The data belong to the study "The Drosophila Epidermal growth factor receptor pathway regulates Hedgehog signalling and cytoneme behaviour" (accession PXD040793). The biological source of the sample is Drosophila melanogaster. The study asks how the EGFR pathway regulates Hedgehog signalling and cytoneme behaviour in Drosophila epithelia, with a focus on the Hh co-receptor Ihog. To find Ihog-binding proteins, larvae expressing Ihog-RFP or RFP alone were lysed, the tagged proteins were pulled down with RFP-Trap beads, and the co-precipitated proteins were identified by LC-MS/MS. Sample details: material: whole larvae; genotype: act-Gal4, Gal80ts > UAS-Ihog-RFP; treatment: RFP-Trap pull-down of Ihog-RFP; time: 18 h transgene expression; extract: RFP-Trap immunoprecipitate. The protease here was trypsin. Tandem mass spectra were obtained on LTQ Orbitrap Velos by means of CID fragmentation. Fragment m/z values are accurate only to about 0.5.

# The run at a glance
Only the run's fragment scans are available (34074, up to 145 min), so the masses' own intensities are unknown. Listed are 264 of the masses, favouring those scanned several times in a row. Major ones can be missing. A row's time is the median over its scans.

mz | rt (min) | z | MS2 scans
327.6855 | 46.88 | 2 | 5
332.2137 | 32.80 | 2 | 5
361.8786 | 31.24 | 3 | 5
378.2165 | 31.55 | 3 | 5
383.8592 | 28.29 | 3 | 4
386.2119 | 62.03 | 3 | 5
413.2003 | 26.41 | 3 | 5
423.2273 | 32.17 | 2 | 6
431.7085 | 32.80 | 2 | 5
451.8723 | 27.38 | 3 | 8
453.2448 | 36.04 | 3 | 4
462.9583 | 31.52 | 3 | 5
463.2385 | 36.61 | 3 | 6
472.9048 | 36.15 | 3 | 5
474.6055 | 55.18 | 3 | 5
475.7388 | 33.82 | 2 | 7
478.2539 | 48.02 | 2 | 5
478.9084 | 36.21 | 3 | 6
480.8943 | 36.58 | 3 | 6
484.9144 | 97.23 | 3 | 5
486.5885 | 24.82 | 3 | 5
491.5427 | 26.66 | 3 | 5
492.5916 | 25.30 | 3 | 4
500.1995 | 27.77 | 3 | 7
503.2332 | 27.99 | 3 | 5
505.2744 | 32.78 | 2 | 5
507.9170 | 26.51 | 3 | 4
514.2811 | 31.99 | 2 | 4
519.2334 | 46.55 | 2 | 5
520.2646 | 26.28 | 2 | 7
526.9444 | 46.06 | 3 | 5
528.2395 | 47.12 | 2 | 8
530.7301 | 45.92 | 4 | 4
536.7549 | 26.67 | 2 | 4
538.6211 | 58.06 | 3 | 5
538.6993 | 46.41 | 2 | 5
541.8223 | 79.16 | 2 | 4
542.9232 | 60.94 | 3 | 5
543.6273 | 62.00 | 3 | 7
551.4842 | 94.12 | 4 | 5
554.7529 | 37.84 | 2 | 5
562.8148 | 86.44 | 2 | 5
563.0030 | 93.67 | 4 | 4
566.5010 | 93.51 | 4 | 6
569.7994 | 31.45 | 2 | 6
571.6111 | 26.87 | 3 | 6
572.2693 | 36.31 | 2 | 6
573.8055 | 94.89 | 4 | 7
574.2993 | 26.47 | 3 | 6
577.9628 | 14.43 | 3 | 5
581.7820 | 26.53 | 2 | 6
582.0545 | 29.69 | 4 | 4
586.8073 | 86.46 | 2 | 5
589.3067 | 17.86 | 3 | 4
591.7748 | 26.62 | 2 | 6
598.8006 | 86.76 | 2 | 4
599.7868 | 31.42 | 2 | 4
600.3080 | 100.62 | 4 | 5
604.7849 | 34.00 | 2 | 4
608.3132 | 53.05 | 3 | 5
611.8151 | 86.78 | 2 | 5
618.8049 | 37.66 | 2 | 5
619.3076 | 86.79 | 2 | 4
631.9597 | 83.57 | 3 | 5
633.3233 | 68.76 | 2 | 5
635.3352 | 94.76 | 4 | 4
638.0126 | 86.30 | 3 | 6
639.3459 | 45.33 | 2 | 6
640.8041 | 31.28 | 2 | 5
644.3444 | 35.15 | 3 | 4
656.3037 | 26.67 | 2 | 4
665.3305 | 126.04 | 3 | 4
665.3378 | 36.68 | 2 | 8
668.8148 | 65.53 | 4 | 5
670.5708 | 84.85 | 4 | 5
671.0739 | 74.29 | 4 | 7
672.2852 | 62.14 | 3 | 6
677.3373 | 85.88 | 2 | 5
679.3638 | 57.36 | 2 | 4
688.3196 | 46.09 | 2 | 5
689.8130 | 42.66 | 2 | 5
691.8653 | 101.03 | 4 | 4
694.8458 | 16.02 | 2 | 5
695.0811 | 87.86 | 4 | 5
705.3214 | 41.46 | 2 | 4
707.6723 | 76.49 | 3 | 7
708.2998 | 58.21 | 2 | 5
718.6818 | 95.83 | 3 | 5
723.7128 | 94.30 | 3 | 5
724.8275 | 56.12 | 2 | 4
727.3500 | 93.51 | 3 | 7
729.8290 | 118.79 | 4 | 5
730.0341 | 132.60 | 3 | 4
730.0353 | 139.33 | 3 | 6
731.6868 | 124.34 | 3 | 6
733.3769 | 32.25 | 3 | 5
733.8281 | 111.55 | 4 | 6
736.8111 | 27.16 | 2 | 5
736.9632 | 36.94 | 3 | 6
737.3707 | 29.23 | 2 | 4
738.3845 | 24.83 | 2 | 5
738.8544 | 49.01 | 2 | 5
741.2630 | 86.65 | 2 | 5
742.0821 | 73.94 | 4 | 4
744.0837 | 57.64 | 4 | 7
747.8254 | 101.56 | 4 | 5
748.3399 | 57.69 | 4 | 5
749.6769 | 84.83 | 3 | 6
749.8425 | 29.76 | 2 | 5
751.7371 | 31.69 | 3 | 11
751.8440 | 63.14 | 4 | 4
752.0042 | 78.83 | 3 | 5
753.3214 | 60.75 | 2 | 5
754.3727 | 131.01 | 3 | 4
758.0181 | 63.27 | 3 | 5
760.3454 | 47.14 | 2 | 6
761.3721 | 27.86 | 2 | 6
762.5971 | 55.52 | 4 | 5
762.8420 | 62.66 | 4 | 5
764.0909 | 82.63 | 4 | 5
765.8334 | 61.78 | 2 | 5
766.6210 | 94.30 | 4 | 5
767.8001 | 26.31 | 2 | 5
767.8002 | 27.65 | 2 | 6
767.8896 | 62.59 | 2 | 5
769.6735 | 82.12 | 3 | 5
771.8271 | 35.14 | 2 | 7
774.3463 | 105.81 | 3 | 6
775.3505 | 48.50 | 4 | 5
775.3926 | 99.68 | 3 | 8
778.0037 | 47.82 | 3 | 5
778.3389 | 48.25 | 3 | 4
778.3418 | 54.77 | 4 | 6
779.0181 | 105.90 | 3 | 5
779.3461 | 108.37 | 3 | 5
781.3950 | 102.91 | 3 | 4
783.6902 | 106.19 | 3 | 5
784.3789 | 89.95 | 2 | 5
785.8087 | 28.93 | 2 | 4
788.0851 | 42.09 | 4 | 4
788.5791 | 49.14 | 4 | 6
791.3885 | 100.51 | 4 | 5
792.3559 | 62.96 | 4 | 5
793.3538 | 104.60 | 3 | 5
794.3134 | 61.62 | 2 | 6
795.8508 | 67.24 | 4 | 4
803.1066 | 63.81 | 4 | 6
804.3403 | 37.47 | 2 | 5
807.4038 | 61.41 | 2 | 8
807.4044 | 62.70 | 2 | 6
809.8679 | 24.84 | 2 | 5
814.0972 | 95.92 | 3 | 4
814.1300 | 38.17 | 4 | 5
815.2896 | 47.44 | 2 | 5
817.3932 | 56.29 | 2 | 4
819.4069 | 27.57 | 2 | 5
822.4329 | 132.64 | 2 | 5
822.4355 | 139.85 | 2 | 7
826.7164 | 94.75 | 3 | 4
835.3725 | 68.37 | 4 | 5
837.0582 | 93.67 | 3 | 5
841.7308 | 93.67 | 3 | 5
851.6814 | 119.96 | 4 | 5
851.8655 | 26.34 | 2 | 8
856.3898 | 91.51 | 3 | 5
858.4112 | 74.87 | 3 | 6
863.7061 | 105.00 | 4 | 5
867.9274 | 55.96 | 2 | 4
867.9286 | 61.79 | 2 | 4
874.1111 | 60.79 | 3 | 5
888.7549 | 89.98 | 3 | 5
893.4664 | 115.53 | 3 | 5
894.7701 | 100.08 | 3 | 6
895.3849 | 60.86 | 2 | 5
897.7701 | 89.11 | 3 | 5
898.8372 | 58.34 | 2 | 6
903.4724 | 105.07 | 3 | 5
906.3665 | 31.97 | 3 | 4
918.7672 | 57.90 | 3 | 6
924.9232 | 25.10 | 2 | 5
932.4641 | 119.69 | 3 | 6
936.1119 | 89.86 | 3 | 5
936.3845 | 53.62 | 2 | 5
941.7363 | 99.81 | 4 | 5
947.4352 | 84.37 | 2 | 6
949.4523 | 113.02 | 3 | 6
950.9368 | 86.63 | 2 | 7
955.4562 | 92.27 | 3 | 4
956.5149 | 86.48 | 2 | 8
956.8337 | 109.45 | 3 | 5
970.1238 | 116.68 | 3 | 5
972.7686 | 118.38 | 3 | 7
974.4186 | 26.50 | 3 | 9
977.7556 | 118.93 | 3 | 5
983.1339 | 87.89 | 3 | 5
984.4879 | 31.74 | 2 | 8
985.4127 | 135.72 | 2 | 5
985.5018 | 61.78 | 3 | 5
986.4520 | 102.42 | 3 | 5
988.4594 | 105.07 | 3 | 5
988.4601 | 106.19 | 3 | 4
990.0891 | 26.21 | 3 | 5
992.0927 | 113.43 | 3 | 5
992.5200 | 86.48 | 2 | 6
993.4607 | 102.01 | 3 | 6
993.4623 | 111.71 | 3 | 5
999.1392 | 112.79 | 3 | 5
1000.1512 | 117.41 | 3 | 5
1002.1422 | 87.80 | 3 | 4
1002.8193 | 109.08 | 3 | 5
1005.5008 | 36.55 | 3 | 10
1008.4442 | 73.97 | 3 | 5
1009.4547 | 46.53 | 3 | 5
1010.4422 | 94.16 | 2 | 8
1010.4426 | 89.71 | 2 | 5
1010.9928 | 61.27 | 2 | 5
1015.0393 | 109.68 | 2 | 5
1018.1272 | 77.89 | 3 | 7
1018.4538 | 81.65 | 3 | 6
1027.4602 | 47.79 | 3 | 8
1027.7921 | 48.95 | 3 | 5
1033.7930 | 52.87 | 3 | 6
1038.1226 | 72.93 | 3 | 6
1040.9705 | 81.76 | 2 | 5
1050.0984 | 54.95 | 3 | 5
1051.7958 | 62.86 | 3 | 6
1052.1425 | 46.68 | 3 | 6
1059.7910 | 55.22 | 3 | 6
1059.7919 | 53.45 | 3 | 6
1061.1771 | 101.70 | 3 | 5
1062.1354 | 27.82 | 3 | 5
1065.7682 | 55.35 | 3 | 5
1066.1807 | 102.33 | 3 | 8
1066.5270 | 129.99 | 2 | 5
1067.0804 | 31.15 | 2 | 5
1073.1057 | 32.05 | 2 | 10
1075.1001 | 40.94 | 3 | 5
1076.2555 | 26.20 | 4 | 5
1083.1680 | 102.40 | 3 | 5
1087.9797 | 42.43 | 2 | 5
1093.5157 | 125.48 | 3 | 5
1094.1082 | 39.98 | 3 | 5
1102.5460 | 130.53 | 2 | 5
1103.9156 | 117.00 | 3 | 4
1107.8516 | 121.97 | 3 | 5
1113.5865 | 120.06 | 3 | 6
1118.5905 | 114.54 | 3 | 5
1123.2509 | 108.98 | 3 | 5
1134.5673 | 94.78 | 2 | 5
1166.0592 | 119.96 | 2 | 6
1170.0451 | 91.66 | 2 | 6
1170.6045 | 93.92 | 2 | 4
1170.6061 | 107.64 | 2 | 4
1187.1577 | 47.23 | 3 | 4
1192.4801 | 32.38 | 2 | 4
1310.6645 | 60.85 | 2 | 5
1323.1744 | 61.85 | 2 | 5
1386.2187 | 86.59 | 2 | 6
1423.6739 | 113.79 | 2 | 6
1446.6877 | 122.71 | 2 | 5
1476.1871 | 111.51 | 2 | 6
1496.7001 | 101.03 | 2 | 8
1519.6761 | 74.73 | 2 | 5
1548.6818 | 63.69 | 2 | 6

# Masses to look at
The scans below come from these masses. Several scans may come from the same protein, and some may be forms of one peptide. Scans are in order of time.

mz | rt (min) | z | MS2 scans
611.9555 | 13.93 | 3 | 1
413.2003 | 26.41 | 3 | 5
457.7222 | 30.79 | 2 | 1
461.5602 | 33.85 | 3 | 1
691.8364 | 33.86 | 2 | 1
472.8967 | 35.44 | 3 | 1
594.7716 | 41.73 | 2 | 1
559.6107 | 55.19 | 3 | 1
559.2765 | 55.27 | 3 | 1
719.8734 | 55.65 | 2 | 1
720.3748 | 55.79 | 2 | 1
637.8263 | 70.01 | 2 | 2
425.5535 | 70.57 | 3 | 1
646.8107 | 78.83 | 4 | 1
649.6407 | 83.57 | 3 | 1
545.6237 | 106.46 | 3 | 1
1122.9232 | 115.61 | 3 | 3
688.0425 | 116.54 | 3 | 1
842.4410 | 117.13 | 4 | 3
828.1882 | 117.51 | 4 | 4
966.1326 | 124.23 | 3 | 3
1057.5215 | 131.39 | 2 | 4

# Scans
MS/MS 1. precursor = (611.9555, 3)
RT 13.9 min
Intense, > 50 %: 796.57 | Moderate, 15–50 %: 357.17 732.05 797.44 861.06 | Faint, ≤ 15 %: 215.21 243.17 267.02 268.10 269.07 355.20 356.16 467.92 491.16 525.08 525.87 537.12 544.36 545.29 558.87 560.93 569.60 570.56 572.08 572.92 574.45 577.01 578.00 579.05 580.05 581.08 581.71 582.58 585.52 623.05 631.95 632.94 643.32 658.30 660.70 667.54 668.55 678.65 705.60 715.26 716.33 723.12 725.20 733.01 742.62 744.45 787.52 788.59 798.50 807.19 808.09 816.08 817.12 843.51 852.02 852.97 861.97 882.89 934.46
Proposed peptides:
1. IEEEAAAADGTDDDKKR (confidence 99%)
Explained peaks: 215.21 -> a2 | 243.17 -> b2 | 355.20 -> b3-NH3 | 467.92 -> y8²⁺ | 560.93 -> y10²⁺ | 631.95 -> y12²⁺ | 667.54 -> y13²⁺ | 732.05 -> y14²⁺ | 787.52 -> y15-H2O²⁺ | 796.57 -> y15²⁺ | 861.06 -> y16²⁺ | 934.46 -> y8

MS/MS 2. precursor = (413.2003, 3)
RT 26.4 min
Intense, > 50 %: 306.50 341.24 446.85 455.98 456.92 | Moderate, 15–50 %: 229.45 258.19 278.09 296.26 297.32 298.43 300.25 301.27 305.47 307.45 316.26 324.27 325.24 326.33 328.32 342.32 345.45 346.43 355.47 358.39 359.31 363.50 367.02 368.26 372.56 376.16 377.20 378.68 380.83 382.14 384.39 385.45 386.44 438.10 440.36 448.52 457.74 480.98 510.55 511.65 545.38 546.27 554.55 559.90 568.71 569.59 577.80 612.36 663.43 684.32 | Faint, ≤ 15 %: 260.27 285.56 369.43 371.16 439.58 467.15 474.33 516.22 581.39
Proposed peptides: none found

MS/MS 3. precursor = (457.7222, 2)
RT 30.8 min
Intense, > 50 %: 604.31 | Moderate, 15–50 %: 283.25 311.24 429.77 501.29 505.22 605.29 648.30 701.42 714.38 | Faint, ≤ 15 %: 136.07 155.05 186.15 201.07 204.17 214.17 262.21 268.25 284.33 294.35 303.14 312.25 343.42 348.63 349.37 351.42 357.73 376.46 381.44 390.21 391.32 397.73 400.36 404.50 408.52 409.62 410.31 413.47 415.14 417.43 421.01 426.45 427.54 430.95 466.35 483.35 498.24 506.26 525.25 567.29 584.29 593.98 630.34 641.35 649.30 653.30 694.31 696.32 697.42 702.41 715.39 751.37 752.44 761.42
Proposed peptides:
1. YFVDQSR (confidence 99%)
Explained peaks: 262.21 -> y2 | 283.25 -> a2 | 311.24 -> b2 | 390.21 -> y3 | 391.32 -> y3+i | 410.31 -> b3 | 505.22 -> y4 | 506.26 -> y4+i | 525.25 -> b4 | 604.31 -> y5 | 605.29 -> y5+i | 653.30 -> b5 | 751.37 -> y6 | 752.44 -> y6+i

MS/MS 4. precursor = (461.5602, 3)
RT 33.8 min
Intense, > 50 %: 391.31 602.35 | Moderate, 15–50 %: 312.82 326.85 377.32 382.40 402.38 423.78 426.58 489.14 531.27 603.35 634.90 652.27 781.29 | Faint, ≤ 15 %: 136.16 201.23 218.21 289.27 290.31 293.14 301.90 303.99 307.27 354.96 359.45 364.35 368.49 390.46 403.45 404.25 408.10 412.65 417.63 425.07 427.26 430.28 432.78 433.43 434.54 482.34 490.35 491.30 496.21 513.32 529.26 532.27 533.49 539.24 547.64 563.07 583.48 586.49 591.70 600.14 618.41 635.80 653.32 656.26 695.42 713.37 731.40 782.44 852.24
Proposed peptides:
1. C[Carbamidomethyl]KAEYEAELAAK (confidence 99%)
Explained peaks: 136.16 -> immonium Y | 218.21 -> y2 | 289.27 -> y3 | 301.90 -> y6²⁺ | 326.85 -> b5²⁺ | 391.31 -> b6²⁺ | 417.63 -> b7-H2O²⁺ | 426.58 -> b7²⁺ | 489.14 -> b4 | 491.30 -> b8²⁺ | 513.32 -> y5-H2O | 531.27 -> y5 | 532.27 -> y5+i | 583.48 -> b10²⁺ | 602.35 -> y6 | 603.35 -> y6+i | 652.27 -> b5 | 653.32 -> b5+i | 713.37 -> y7-H2O | 731.40 -> y7 | 781.29 -> b6 | 782.44 -> b6+i

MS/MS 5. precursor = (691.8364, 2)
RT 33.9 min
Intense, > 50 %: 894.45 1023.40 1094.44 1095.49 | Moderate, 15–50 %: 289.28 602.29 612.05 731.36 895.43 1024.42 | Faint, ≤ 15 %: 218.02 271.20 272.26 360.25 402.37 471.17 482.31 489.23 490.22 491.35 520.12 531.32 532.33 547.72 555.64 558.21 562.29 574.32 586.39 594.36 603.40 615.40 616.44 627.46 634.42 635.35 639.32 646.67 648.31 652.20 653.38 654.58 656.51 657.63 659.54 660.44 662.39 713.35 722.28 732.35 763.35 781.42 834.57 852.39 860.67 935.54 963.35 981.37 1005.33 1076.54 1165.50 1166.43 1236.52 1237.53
Same neutral mass as scan 4, in a different charge state and at about the same time. Shared peaks include that scan's b4, b5, b6, y2, y5, y6 and y7.
Proposed peptides:
1. C[Carbamidomethyl]KAEYEAELAAK (confidence 99%)
Explained peaks: 218.02 -> y2 | 271.20 -> y3-H2O or b2-H2O | 289.28 -> y3 or b2 | 360.25 -> b3 | 402.37 -> y4 | 471.17 -> b4-H2O | 489.23 -> b4 | 531.32 -> y5 | 602.29 -> y6 | 603.40 -> y6+i | 612.05 -> y11²⁺ | 635.35 -> b5-NH3 | 652.20 -> b5 | 653.38 -> b5+i | 713.35 -> y7-H2O | 731.36 -> y7 | 732.35 -> y7+i | 763.35 -> b6-H2O | 781.42 -> b6 | 852.39 -> b7 | 894.45 -> y8 | 895.43 -> y8+i | 963.35 -> b8-H2O | 981.37 -> b8 | 1023.40 -> y9 | 1024.42 -> y9+i | 1094.44 -> y10 or b9 | 1165.50 -> b10 | 1166.43 -> b10+i | 1236.52 -> b11 | 1237.53 -> b11+i

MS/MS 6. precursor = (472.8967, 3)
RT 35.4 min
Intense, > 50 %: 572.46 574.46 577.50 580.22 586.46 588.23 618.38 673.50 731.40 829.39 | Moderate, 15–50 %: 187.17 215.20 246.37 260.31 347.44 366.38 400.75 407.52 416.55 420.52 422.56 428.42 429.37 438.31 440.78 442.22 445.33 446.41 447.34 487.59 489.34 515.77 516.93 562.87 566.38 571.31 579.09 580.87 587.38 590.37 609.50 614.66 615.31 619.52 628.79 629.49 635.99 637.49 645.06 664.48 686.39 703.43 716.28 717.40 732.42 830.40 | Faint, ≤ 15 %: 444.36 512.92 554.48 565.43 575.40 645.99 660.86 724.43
Proposed peptides: none found

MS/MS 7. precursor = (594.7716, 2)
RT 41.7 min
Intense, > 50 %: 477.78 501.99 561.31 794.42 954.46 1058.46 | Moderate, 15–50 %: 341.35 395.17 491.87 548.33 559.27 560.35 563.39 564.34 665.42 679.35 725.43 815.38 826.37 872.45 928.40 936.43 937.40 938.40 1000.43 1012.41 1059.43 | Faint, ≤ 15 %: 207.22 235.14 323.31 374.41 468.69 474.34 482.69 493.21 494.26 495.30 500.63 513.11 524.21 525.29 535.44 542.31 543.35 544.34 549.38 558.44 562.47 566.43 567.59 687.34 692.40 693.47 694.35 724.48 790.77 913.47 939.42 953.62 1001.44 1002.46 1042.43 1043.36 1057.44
Proposed peptides:
1. AYC[Carbamidomethyl]EYQLNK (confidence 99%)
Explained peaks: 207.22 -> a2 | 235.14 -> b2 | 395.17 -> b3 | 477.78 -> y7²⁺ | 524.21 -> b4 | 559.27 -> y8²⁺ | 665.42 -> y5 | 687.34 -> b5 | 794.42 -> y6 | 815.38 -> b6 | 928.40 -> b7 | 936.43 -> y7-H2O | 937.40 -> y7-NH3 | 954.46 -> y7 | 1042.43 -> b8

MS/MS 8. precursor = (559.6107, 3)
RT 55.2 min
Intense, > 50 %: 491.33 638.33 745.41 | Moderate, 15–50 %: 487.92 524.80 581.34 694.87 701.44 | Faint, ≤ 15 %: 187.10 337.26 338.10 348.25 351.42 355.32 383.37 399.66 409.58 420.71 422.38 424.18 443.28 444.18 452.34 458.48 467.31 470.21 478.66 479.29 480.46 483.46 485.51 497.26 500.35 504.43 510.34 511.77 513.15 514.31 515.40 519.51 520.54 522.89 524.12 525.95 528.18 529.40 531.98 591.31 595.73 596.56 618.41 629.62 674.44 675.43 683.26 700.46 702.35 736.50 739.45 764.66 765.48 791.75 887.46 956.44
Proposed peptides:
1. GETLNIDDNLSDNKK at M+1 (confidence 99%)
Explained peaks: 187.10 -> b2 | 467.31 -> y8²⁺ | 497.26 -> b5-H2O or y13³⁺ | 515.40 -> b5 | 524.80 -> y9²⁺ | 581.34 -> y10²⁺ | 591.31 -> y5 | 638.33 -> y11²⁺ | 694.87 -> y12²⁺ | 701.44 -> b13²⁺ | 745.41 -> y13²⁺ | 765.48 -> b14²⁺

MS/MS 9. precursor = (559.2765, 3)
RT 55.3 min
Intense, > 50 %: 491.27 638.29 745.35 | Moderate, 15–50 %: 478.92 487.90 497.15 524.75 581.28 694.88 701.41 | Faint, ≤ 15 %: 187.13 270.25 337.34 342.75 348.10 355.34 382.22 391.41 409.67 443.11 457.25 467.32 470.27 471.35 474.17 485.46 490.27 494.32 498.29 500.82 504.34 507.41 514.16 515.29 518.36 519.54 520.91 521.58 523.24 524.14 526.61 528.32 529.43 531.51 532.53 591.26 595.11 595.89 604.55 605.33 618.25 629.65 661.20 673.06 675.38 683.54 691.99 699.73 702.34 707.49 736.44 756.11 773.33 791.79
Proposed peptides:
1. GETLNIDDNLSDNKK (confidence 99%)
Explained peaks: 187.13 -> b2 | 467.32 -> y8²⁺ | 497.15 -> b5-H2O | 504.34 -> y4 | 515.29 -> b5 | 524.75 -> y9²⁺ | 581.28 -> y10²⁺ | 591.26 -> y5 | 638.29 -> y11²⁺ | 694.88 -> y12²⁺ | 701.41 -> b13²⁺ | 745.35 -> y13²⁺

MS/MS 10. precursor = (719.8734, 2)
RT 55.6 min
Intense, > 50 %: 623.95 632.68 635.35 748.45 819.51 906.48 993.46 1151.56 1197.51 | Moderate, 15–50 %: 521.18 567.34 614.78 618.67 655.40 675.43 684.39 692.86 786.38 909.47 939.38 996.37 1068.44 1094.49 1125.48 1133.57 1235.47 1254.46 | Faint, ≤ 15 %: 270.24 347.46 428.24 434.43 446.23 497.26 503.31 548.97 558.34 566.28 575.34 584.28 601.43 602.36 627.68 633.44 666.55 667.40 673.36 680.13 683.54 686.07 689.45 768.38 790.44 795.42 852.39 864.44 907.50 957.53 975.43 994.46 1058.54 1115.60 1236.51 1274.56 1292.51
Proposed peptides:
1. SSIGTSSALNSSSLK (confidence 99%)
Explained peaks: 428.24 -> b5-H2O | 446.23 -> b5 | 497.26 -> y10²⁺ | 503.31 -> y5-H2O | 521.18 -> y5 | 602.36 -> b7-H2O | 623.95 -> y13-H2O²⁺ | 632.68 -> y13²⁺ | 635.35 -> y6 | 673.36 -> b8-H2O | 748.45 -> y7 | 786.38 -> b9-H2O | 819.51 -> y8 | 906.48 -> y9 | 907.50 -> y9+i | 975.43 -> y10-H2O | 993.46 -> y10 | 994.46 -> y10+i | 1094.49 -> y11 | 1151.56 -> y12 | 1274.56 -> b14-H2O | 1292.51 -> b14

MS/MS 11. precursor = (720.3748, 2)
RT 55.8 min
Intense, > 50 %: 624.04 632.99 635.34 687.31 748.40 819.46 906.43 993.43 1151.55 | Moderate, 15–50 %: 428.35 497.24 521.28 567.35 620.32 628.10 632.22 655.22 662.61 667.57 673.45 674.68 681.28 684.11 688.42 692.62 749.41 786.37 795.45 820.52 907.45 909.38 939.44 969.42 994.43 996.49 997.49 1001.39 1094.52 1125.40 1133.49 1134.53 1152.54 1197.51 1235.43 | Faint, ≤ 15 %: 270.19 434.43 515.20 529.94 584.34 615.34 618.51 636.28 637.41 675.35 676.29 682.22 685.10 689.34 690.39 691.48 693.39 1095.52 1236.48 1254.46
Proposed peptides:
1. SSIGTSSALNSSSLK at M+1 (confidence 99%)
Explained peaks: 270.19 -> b3-H2O | 497.24 -> y10²⁺ | 515.20 -> b6-H2O | 521.28 -> y5 | 620.32 -> b7 | 632.99 -> y13²⁺ | 635.34 -> y6 | 636.28 -> y6+i | 676.29 -> y14²⁺ | 748.40 -> y7 | 749.41 -> y7+i | 786.37 -> b9-H2O | 819.46 -> y8 | 820.52 -> y8+i | 906.43 -> y9 | 907.45 -> y9+i | 993.43 -> y10 | 994.43 -> y10+i | 1094.52 -> y11 | 1095.52 -> y11+i | 1151.55 -> y12 | 1152.54 -> y12+i

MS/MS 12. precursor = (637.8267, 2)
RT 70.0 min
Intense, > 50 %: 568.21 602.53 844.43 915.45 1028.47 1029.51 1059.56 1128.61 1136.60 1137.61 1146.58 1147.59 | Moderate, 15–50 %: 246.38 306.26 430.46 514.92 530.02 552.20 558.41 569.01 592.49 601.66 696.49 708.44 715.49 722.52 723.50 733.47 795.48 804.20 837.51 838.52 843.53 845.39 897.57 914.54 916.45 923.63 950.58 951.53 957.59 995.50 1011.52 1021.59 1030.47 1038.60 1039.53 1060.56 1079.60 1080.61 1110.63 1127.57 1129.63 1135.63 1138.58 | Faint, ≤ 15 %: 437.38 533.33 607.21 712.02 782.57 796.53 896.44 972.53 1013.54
Proposed peptides:
1. KSSEFYWTVK (confidence 98%)
Explained peaks: 246.38 -> y2 | 533.33 -> y4 | 696.49 -> y5 | 843.53 -> y6 | 972.53 -> y7 | 1011.52 -> b8-H2O | 1059.56 -> y8 | 1060.56 -> y8+i | 1110.63 -> b9-H2O | 1128.61 -> b9 | 1129.63 -> b9+i | 1146.58 -> y9 | 1147.59 -> y9+i

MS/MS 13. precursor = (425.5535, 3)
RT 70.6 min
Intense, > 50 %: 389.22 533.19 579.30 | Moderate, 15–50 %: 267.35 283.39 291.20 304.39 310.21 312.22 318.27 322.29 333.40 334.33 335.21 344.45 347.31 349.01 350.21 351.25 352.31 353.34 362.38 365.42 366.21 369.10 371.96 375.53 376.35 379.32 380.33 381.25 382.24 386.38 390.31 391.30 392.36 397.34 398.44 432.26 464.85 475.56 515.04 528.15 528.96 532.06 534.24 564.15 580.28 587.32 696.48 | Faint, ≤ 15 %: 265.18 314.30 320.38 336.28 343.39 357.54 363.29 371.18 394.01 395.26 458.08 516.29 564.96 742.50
Proposed peptides:
1. KSSEFYWTVK (confidence 85%)
Explained peaks: 347.31 -> y3 | 349.01 -> y5²⁺ | 371.96 -> b6²⁺ | 432.26 -> b4 | 464.85 -> b7²⁺ | 533.19 -> y4 | 534.24 -> y4+i | 579.30 -> b5 | 580.28 -> b5+i | 696.48 -> y5

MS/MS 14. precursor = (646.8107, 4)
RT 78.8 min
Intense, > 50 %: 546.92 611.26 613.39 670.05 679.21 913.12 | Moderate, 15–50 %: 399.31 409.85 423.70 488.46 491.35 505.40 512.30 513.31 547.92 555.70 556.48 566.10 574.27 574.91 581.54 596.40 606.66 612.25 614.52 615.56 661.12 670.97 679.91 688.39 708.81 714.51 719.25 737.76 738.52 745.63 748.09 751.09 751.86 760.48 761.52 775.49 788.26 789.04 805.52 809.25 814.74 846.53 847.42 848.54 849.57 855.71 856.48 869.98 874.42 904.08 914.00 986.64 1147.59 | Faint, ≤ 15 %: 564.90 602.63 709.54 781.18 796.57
Proposed peptides:
1. [Acetyl]-TTAQHQHYTVEVGDTNFTIHSR (confidence 99%)
Explained peaks: 399.31 -> y3 | 423.70 -> b7²⁺ | 488.46 -> y8²⁺ | 505.40 -> b8²⁺ | 512.30 -> y4 | 513.31 -> y4+i | 613.39 -> y5 | 614.52 -> y5+i | 670.05 -> b11²⁺ | 688.39 -> y12²⁺ | 748.09 -> b13²⁺ | 760.48 -> y6 | 761.52 -> y6+i | 796.57 -> b14-H2O²⁺ | 805.52 -> b14²⁺ | 814.74 -> y21³⁺ | 846.53 -> b7 | 869.98 -> y15²⁺ | 874.42 -> y7 | 904.08 -> b16-H2O²⁺ | 913.12 -> b16²⁺ | 986.64 -> b17²⁺ | 1147.59 -> y10

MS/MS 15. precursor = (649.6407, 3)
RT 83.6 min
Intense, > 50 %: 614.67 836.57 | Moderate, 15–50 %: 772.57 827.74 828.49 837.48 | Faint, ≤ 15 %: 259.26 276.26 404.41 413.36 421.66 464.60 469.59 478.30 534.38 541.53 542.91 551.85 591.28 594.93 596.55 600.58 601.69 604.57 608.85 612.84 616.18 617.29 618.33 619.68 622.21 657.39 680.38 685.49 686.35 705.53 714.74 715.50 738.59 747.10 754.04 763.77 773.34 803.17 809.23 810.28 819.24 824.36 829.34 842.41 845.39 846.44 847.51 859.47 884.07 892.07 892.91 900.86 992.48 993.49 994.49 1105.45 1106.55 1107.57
Proposed peptides:
1. FQQDDAHIFC[Carbamidomethyl]APEQIK (confidence 99%)
Explained peaks: 276.26 -> b2 | 404.41 -> b3 | 551.85 -> b9²⁺ | 594.93 -> y15-H2O³⁺ | 614.67 -> y5 | 657.39 -> y11²⁺ | 685.49 -> y6 | 686.35 -> y6+i | 772.57 -> y13²⁺ | 827.74 -> y14-H2O²⁺ | 828.49 -> y7-NH3 | 829.34 -> y7-NH3+i | 836.57 -> y14²⁺ | 842.41 -> b7 | 845.39 -> y7 | 846.44 -> y7+i | 892.07 -> b15-H2O²⁺ or y15-NH3²⁺ | 992.48 -> y8 | 993.49 -> y8+i

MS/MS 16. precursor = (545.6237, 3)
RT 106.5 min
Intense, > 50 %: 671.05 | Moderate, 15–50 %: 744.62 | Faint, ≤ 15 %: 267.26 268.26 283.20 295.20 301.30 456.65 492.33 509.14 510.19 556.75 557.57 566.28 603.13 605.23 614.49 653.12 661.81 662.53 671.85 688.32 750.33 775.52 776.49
Proposed peptides:
1. FFLDSLHSALNSGVK (confidence 99%)
Explained peaks: 267.26 -> a2 | 295.20 -> b2 | 510.19 -> b9²⁺ | 556.75 -> y11²⁺ | 614.49 -> y12²⁺ or b11-H2O²⁺ | 661.81 -> y13-H2O²⁺ | 671.05 -> y13²⁺ | 744.62 -> y14²⁺ | 775.52 -> y8 | 776.49 -> y8+i

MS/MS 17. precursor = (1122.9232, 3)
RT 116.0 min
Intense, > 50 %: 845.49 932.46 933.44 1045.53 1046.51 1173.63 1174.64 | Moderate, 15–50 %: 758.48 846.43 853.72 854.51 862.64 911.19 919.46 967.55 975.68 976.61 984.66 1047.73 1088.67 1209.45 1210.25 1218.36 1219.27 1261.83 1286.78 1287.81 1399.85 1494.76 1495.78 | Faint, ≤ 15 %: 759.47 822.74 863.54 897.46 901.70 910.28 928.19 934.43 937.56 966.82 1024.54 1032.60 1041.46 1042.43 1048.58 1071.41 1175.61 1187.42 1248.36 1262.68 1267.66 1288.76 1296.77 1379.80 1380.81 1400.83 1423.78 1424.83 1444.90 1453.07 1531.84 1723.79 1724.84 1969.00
Proposed peptides:
1. IITH[Carbamidomethyl]PNFNGNTLDNDIMLIKLSSPATLNSR (confidence 15%)
2. IITHPNFNGNTLD[Carbamidomethyl]NDIMLIKLSSPATLNSR (confidence 15%)
Explained peaks (best match): 758.48 -> y7 | 759.47 -> y7+i | 822.74 -> y15²⁺ | 845.49 -> y8 | 846.43 -> y8+i | 862.64 -> b15²⁺ | 928.19 -> y17-H2O²⁺ | 932.46 -> y9 | 933.44 -> y9+i | 975.68 -> b17-H2O²⁺ | 984.66 -> b17²⁺ | 1045.53 -> y10 | 1046.51 -> y10+i | 1088.67 -> b19-H2O²⁺ | 1173.63 -> y11 | 1174.64 -> y11+i | 1187.42 -> y22²⁺ | 1218.36 -> b21²⁺ | 1261.83 -> b22²⁺ | 1286.78 -> y12 | 1379.80 -> b12 | 1399.85 -> y13 | 1400.83 -> y13+i | 1494.76 -> b13 | 1495.78 -> b13+i | 1723.79 -> b15

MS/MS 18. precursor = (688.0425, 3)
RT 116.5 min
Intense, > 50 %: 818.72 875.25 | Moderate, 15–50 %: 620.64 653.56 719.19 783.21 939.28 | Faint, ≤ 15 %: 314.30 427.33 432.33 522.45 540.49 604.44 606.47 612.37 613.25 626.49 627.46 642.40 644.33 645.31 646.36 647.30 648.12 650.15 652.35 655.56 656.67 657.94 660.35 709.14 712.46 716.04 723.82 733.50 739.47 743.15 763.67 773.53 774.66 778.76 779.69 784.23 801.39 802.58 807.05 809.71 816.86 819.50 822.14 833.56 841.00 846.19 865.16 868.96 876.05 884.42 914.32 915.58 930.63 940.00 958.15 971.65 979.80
Proposed peptides:
1. NAQLAQFNFILVVGDKER (confidence 99%)
Explained peaks: 314.30 -> b3 | 427.33 -> b4 | 432.33 -> y3 | 604.44 -> y5 | 626.49 -> b6 | 627.46 -> b6+i | 719.19 -> y12²⁺ | 773.53 -> b7 | 783.21 -> y13²⁺ | 802.58 -> y7 | 818.72 -> y14²⁺ | 875.25 -> y15²⁺ | 915.58 -> y8 | 939.28 -> y16²⁺

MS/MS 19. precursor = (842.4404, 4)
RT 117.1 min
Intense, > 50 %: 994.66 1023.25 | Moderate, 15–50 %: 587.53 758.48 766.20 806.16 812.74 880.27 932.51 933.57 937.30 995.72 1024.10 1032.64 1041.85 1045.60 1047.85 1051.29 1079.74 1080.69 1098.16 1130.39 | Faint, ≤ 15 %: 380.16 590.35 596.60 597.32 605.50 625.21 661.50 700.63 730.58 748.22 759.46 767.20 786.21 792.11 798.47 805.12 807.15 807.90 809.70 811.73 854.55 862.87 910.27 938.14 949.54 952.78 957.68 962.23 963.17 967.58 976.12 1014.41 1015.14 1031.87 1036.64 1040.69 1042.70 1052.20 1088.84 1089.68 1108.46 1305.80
Proposed peptides:
1. IITHPNFNGNTLD[Carbamidomethyl]NDIMLIKLSSPATLNSR (confidence 70%)
2. IITHPNFNGNTLDND[Carbamidomethyl]IMLIKLSSPATLNSR (confidence 15%)
Explained peaks (best match): 380.16 -> y7²⁺ | 590.35 -> y5 | 605.50 -> b11²⁺ | 661.50 -> y6 | 700.63 -> y13²⁺ | 758.48 -> y7 | 759.46 -> y7+i | 766.20 -> y14²⁺ | 792.11 -> y21³⁺ | 880.27 -> y16²⁺ | 932.51 -> y9 | 933.57 -> y9+i | 937.30 -> y17²⁺ | 994.66 -> b9 | 995.72 -> b9+i | 1023.25 -> y18²⁺ | 1031.87 -> b18-H2O²⁺ | 1045.60 -> y10 | 1079.74 -> y19²⁺ | 1130.39 -> y20²⁺

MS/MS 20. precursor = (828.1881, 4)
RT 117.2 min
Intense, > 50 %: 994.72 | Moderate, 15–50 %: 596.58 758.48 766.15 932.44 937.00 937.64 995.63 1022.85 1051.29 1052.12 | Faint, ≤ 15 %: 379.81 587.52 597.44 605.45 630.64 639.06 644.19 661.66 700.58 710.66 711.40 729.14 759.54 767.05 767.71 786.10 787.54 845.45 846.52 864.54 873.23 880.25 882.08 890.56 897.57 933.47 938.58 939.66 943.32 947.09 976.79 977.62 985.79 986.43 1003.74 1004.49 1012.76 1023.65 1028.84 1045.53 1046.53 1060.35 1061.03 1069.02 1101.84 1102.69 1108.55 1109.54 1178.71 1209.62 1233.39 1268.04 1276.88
Proposed peptides:
1. IITHPNFNGNTLDNDIMLIKLSSPATLNSR (confidence 99%)
Explained peaks: 605.45 -> b11²⁺ | 644.19 -> y12²⁺ or y6-NH3 | 758.48 -> y7 | 759.54 -> y7+i | 766.15 -> y14²⁺ | 845.45 -> y8 | 846.52 -> y8+i | 880.25 -> y16²⁺ | 890.56 -> b16²⁺ | 932.44 -> y9 | 933.47 -> y9+i | 937.00 -> y17²⁺ | 994.72 -> y18²⁺ | 1012.76 -> b18²⁺ | 1045.53 -> y10 | 1051.29 -> y19²⁺ | 1060.35 -> b19-H2O²⁺ or y29-H2O³⁺ | 1101.84 -> y20²⁺ | 1108.55 -> b10 | 1109.54 -> b10+i | 1209.62 -> b11 | 1233.39 -> b22²⁺ | 1276.88 -> b23²⁺

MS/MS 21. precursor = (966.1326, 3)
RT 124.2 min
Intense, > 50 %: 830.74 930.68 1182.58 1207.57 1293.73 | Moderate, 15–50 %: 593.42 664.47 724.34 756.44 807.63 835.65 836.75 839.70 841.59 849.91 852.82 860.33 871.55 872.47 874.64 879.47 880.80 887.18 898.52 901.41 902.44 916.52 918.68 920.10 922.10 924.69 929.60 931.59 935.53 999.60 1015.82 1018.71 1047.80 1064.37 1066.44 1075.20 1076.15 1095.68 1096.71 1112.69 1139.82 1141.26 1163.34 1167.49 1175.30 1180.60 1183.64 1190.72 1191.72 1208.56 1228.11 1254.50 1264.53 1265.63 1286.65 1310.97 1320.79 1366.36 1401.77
Proposed peptides: unknown

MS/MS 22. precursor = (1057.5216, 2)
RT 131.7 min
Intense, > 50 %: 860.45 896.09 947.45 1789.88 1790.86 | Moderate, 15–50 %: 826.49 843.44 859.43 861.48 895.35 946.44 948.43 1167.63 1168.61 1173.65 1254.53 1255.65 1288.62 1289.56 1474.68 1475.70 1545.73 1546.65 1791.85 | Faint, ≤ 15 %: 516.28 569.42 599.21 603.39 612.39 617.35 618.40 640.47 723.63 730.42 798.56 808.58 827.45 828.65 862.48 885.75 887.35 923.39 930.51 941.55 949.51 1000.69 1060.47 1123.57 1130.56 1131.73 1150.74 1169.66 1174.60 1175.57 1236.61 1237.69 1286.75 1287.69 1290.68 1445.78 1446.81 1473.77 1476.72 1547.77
Proposed peptides: no confident match

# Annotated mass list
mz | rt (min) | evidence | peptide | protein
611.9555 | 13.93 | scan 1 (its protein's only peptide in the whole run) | IEEEAAAADGTDDDKKR | DENR (rests on one peptide)
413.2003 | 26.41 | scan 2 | unknown | -
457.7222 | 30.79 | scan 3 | YFVDQSR | GstT3
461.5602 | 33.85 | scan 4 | C[Carbamidomethyl]KAEYEAELAAK | ThrRS
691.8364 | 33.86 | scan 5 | C[Carbamidomethyl]KAEYEAELAAK | ThrRS
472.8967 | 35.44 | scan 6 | unknown | -
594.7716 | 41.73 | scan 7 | AYC[Carbamidomethyl]EYQLNK | Srp72
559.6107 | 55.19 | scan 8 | GETLNIDDNLSDNKK at M+1 | Usp2
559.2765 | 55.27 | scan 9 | GETLNIDDNLSDNKK | Usp2
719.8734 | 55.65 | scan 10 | SSIGTSSALNSSSLK | Usp2
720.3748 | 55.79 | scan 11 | SSIGTSSALNSSSLK at M+1 | Usp2
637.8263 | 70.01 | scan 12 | KSSEFYWTVK | Lsp1beta
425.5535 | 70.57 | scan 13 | KSSEFYWTVK | Lsp1beta
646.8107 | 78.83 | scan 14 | [Acetyl]-TTAQHQHYTVEVGDTNFTIHSR | bsk
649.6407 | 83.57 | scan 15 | FQQDDAHIFC[Carbamidomethyl]APEQIK | ThrRS
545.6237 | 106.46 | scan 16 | FFLDSLHSALNSGVK | Usp2
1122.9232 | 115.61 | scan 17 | IITH[Carbamidomethyl]PNFNGNTLDNDIMLIKLSSPATLNSR (only a guess) | Trypsin (P00761) of Sus scrofa, a contaminant, if the peptide is right
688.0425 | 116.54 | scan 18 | NAQLAQFNFILVVGDKER | ThrRS
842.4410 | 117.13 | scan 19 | IITHPNFNGNTLD[Carbamidomethyl]NDIMLIKLSSPATLNSR (site uncertain) | Trypsin (P00761) of Sus scrofa, a contaminant
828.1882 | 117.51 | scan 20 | IITHPNFNGNTLDNDIMLIKLSSPATLNSR | Trypsin (P00761) of Sus scrofa, a contaminant
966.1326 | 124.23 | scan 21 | unknown | -
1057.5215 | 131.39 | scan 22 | unknown | -

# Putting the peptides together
- Scans 4, 5, 15 and 18: 3 peptides of threonine--tRNA ligase (ThrRS, Q8MRL7). These scans cover residues 93-104, 484-499 and 689-706 of its 747 residues.
- Scans 8, 9, 10, 11 and 16: 3 peptides of Ubiquitin carboxyl-terminal hydrolase Usp2 (Usp2, Q8IQ27). These scans cover residues 577-591 and 706-735 of its 938 residues.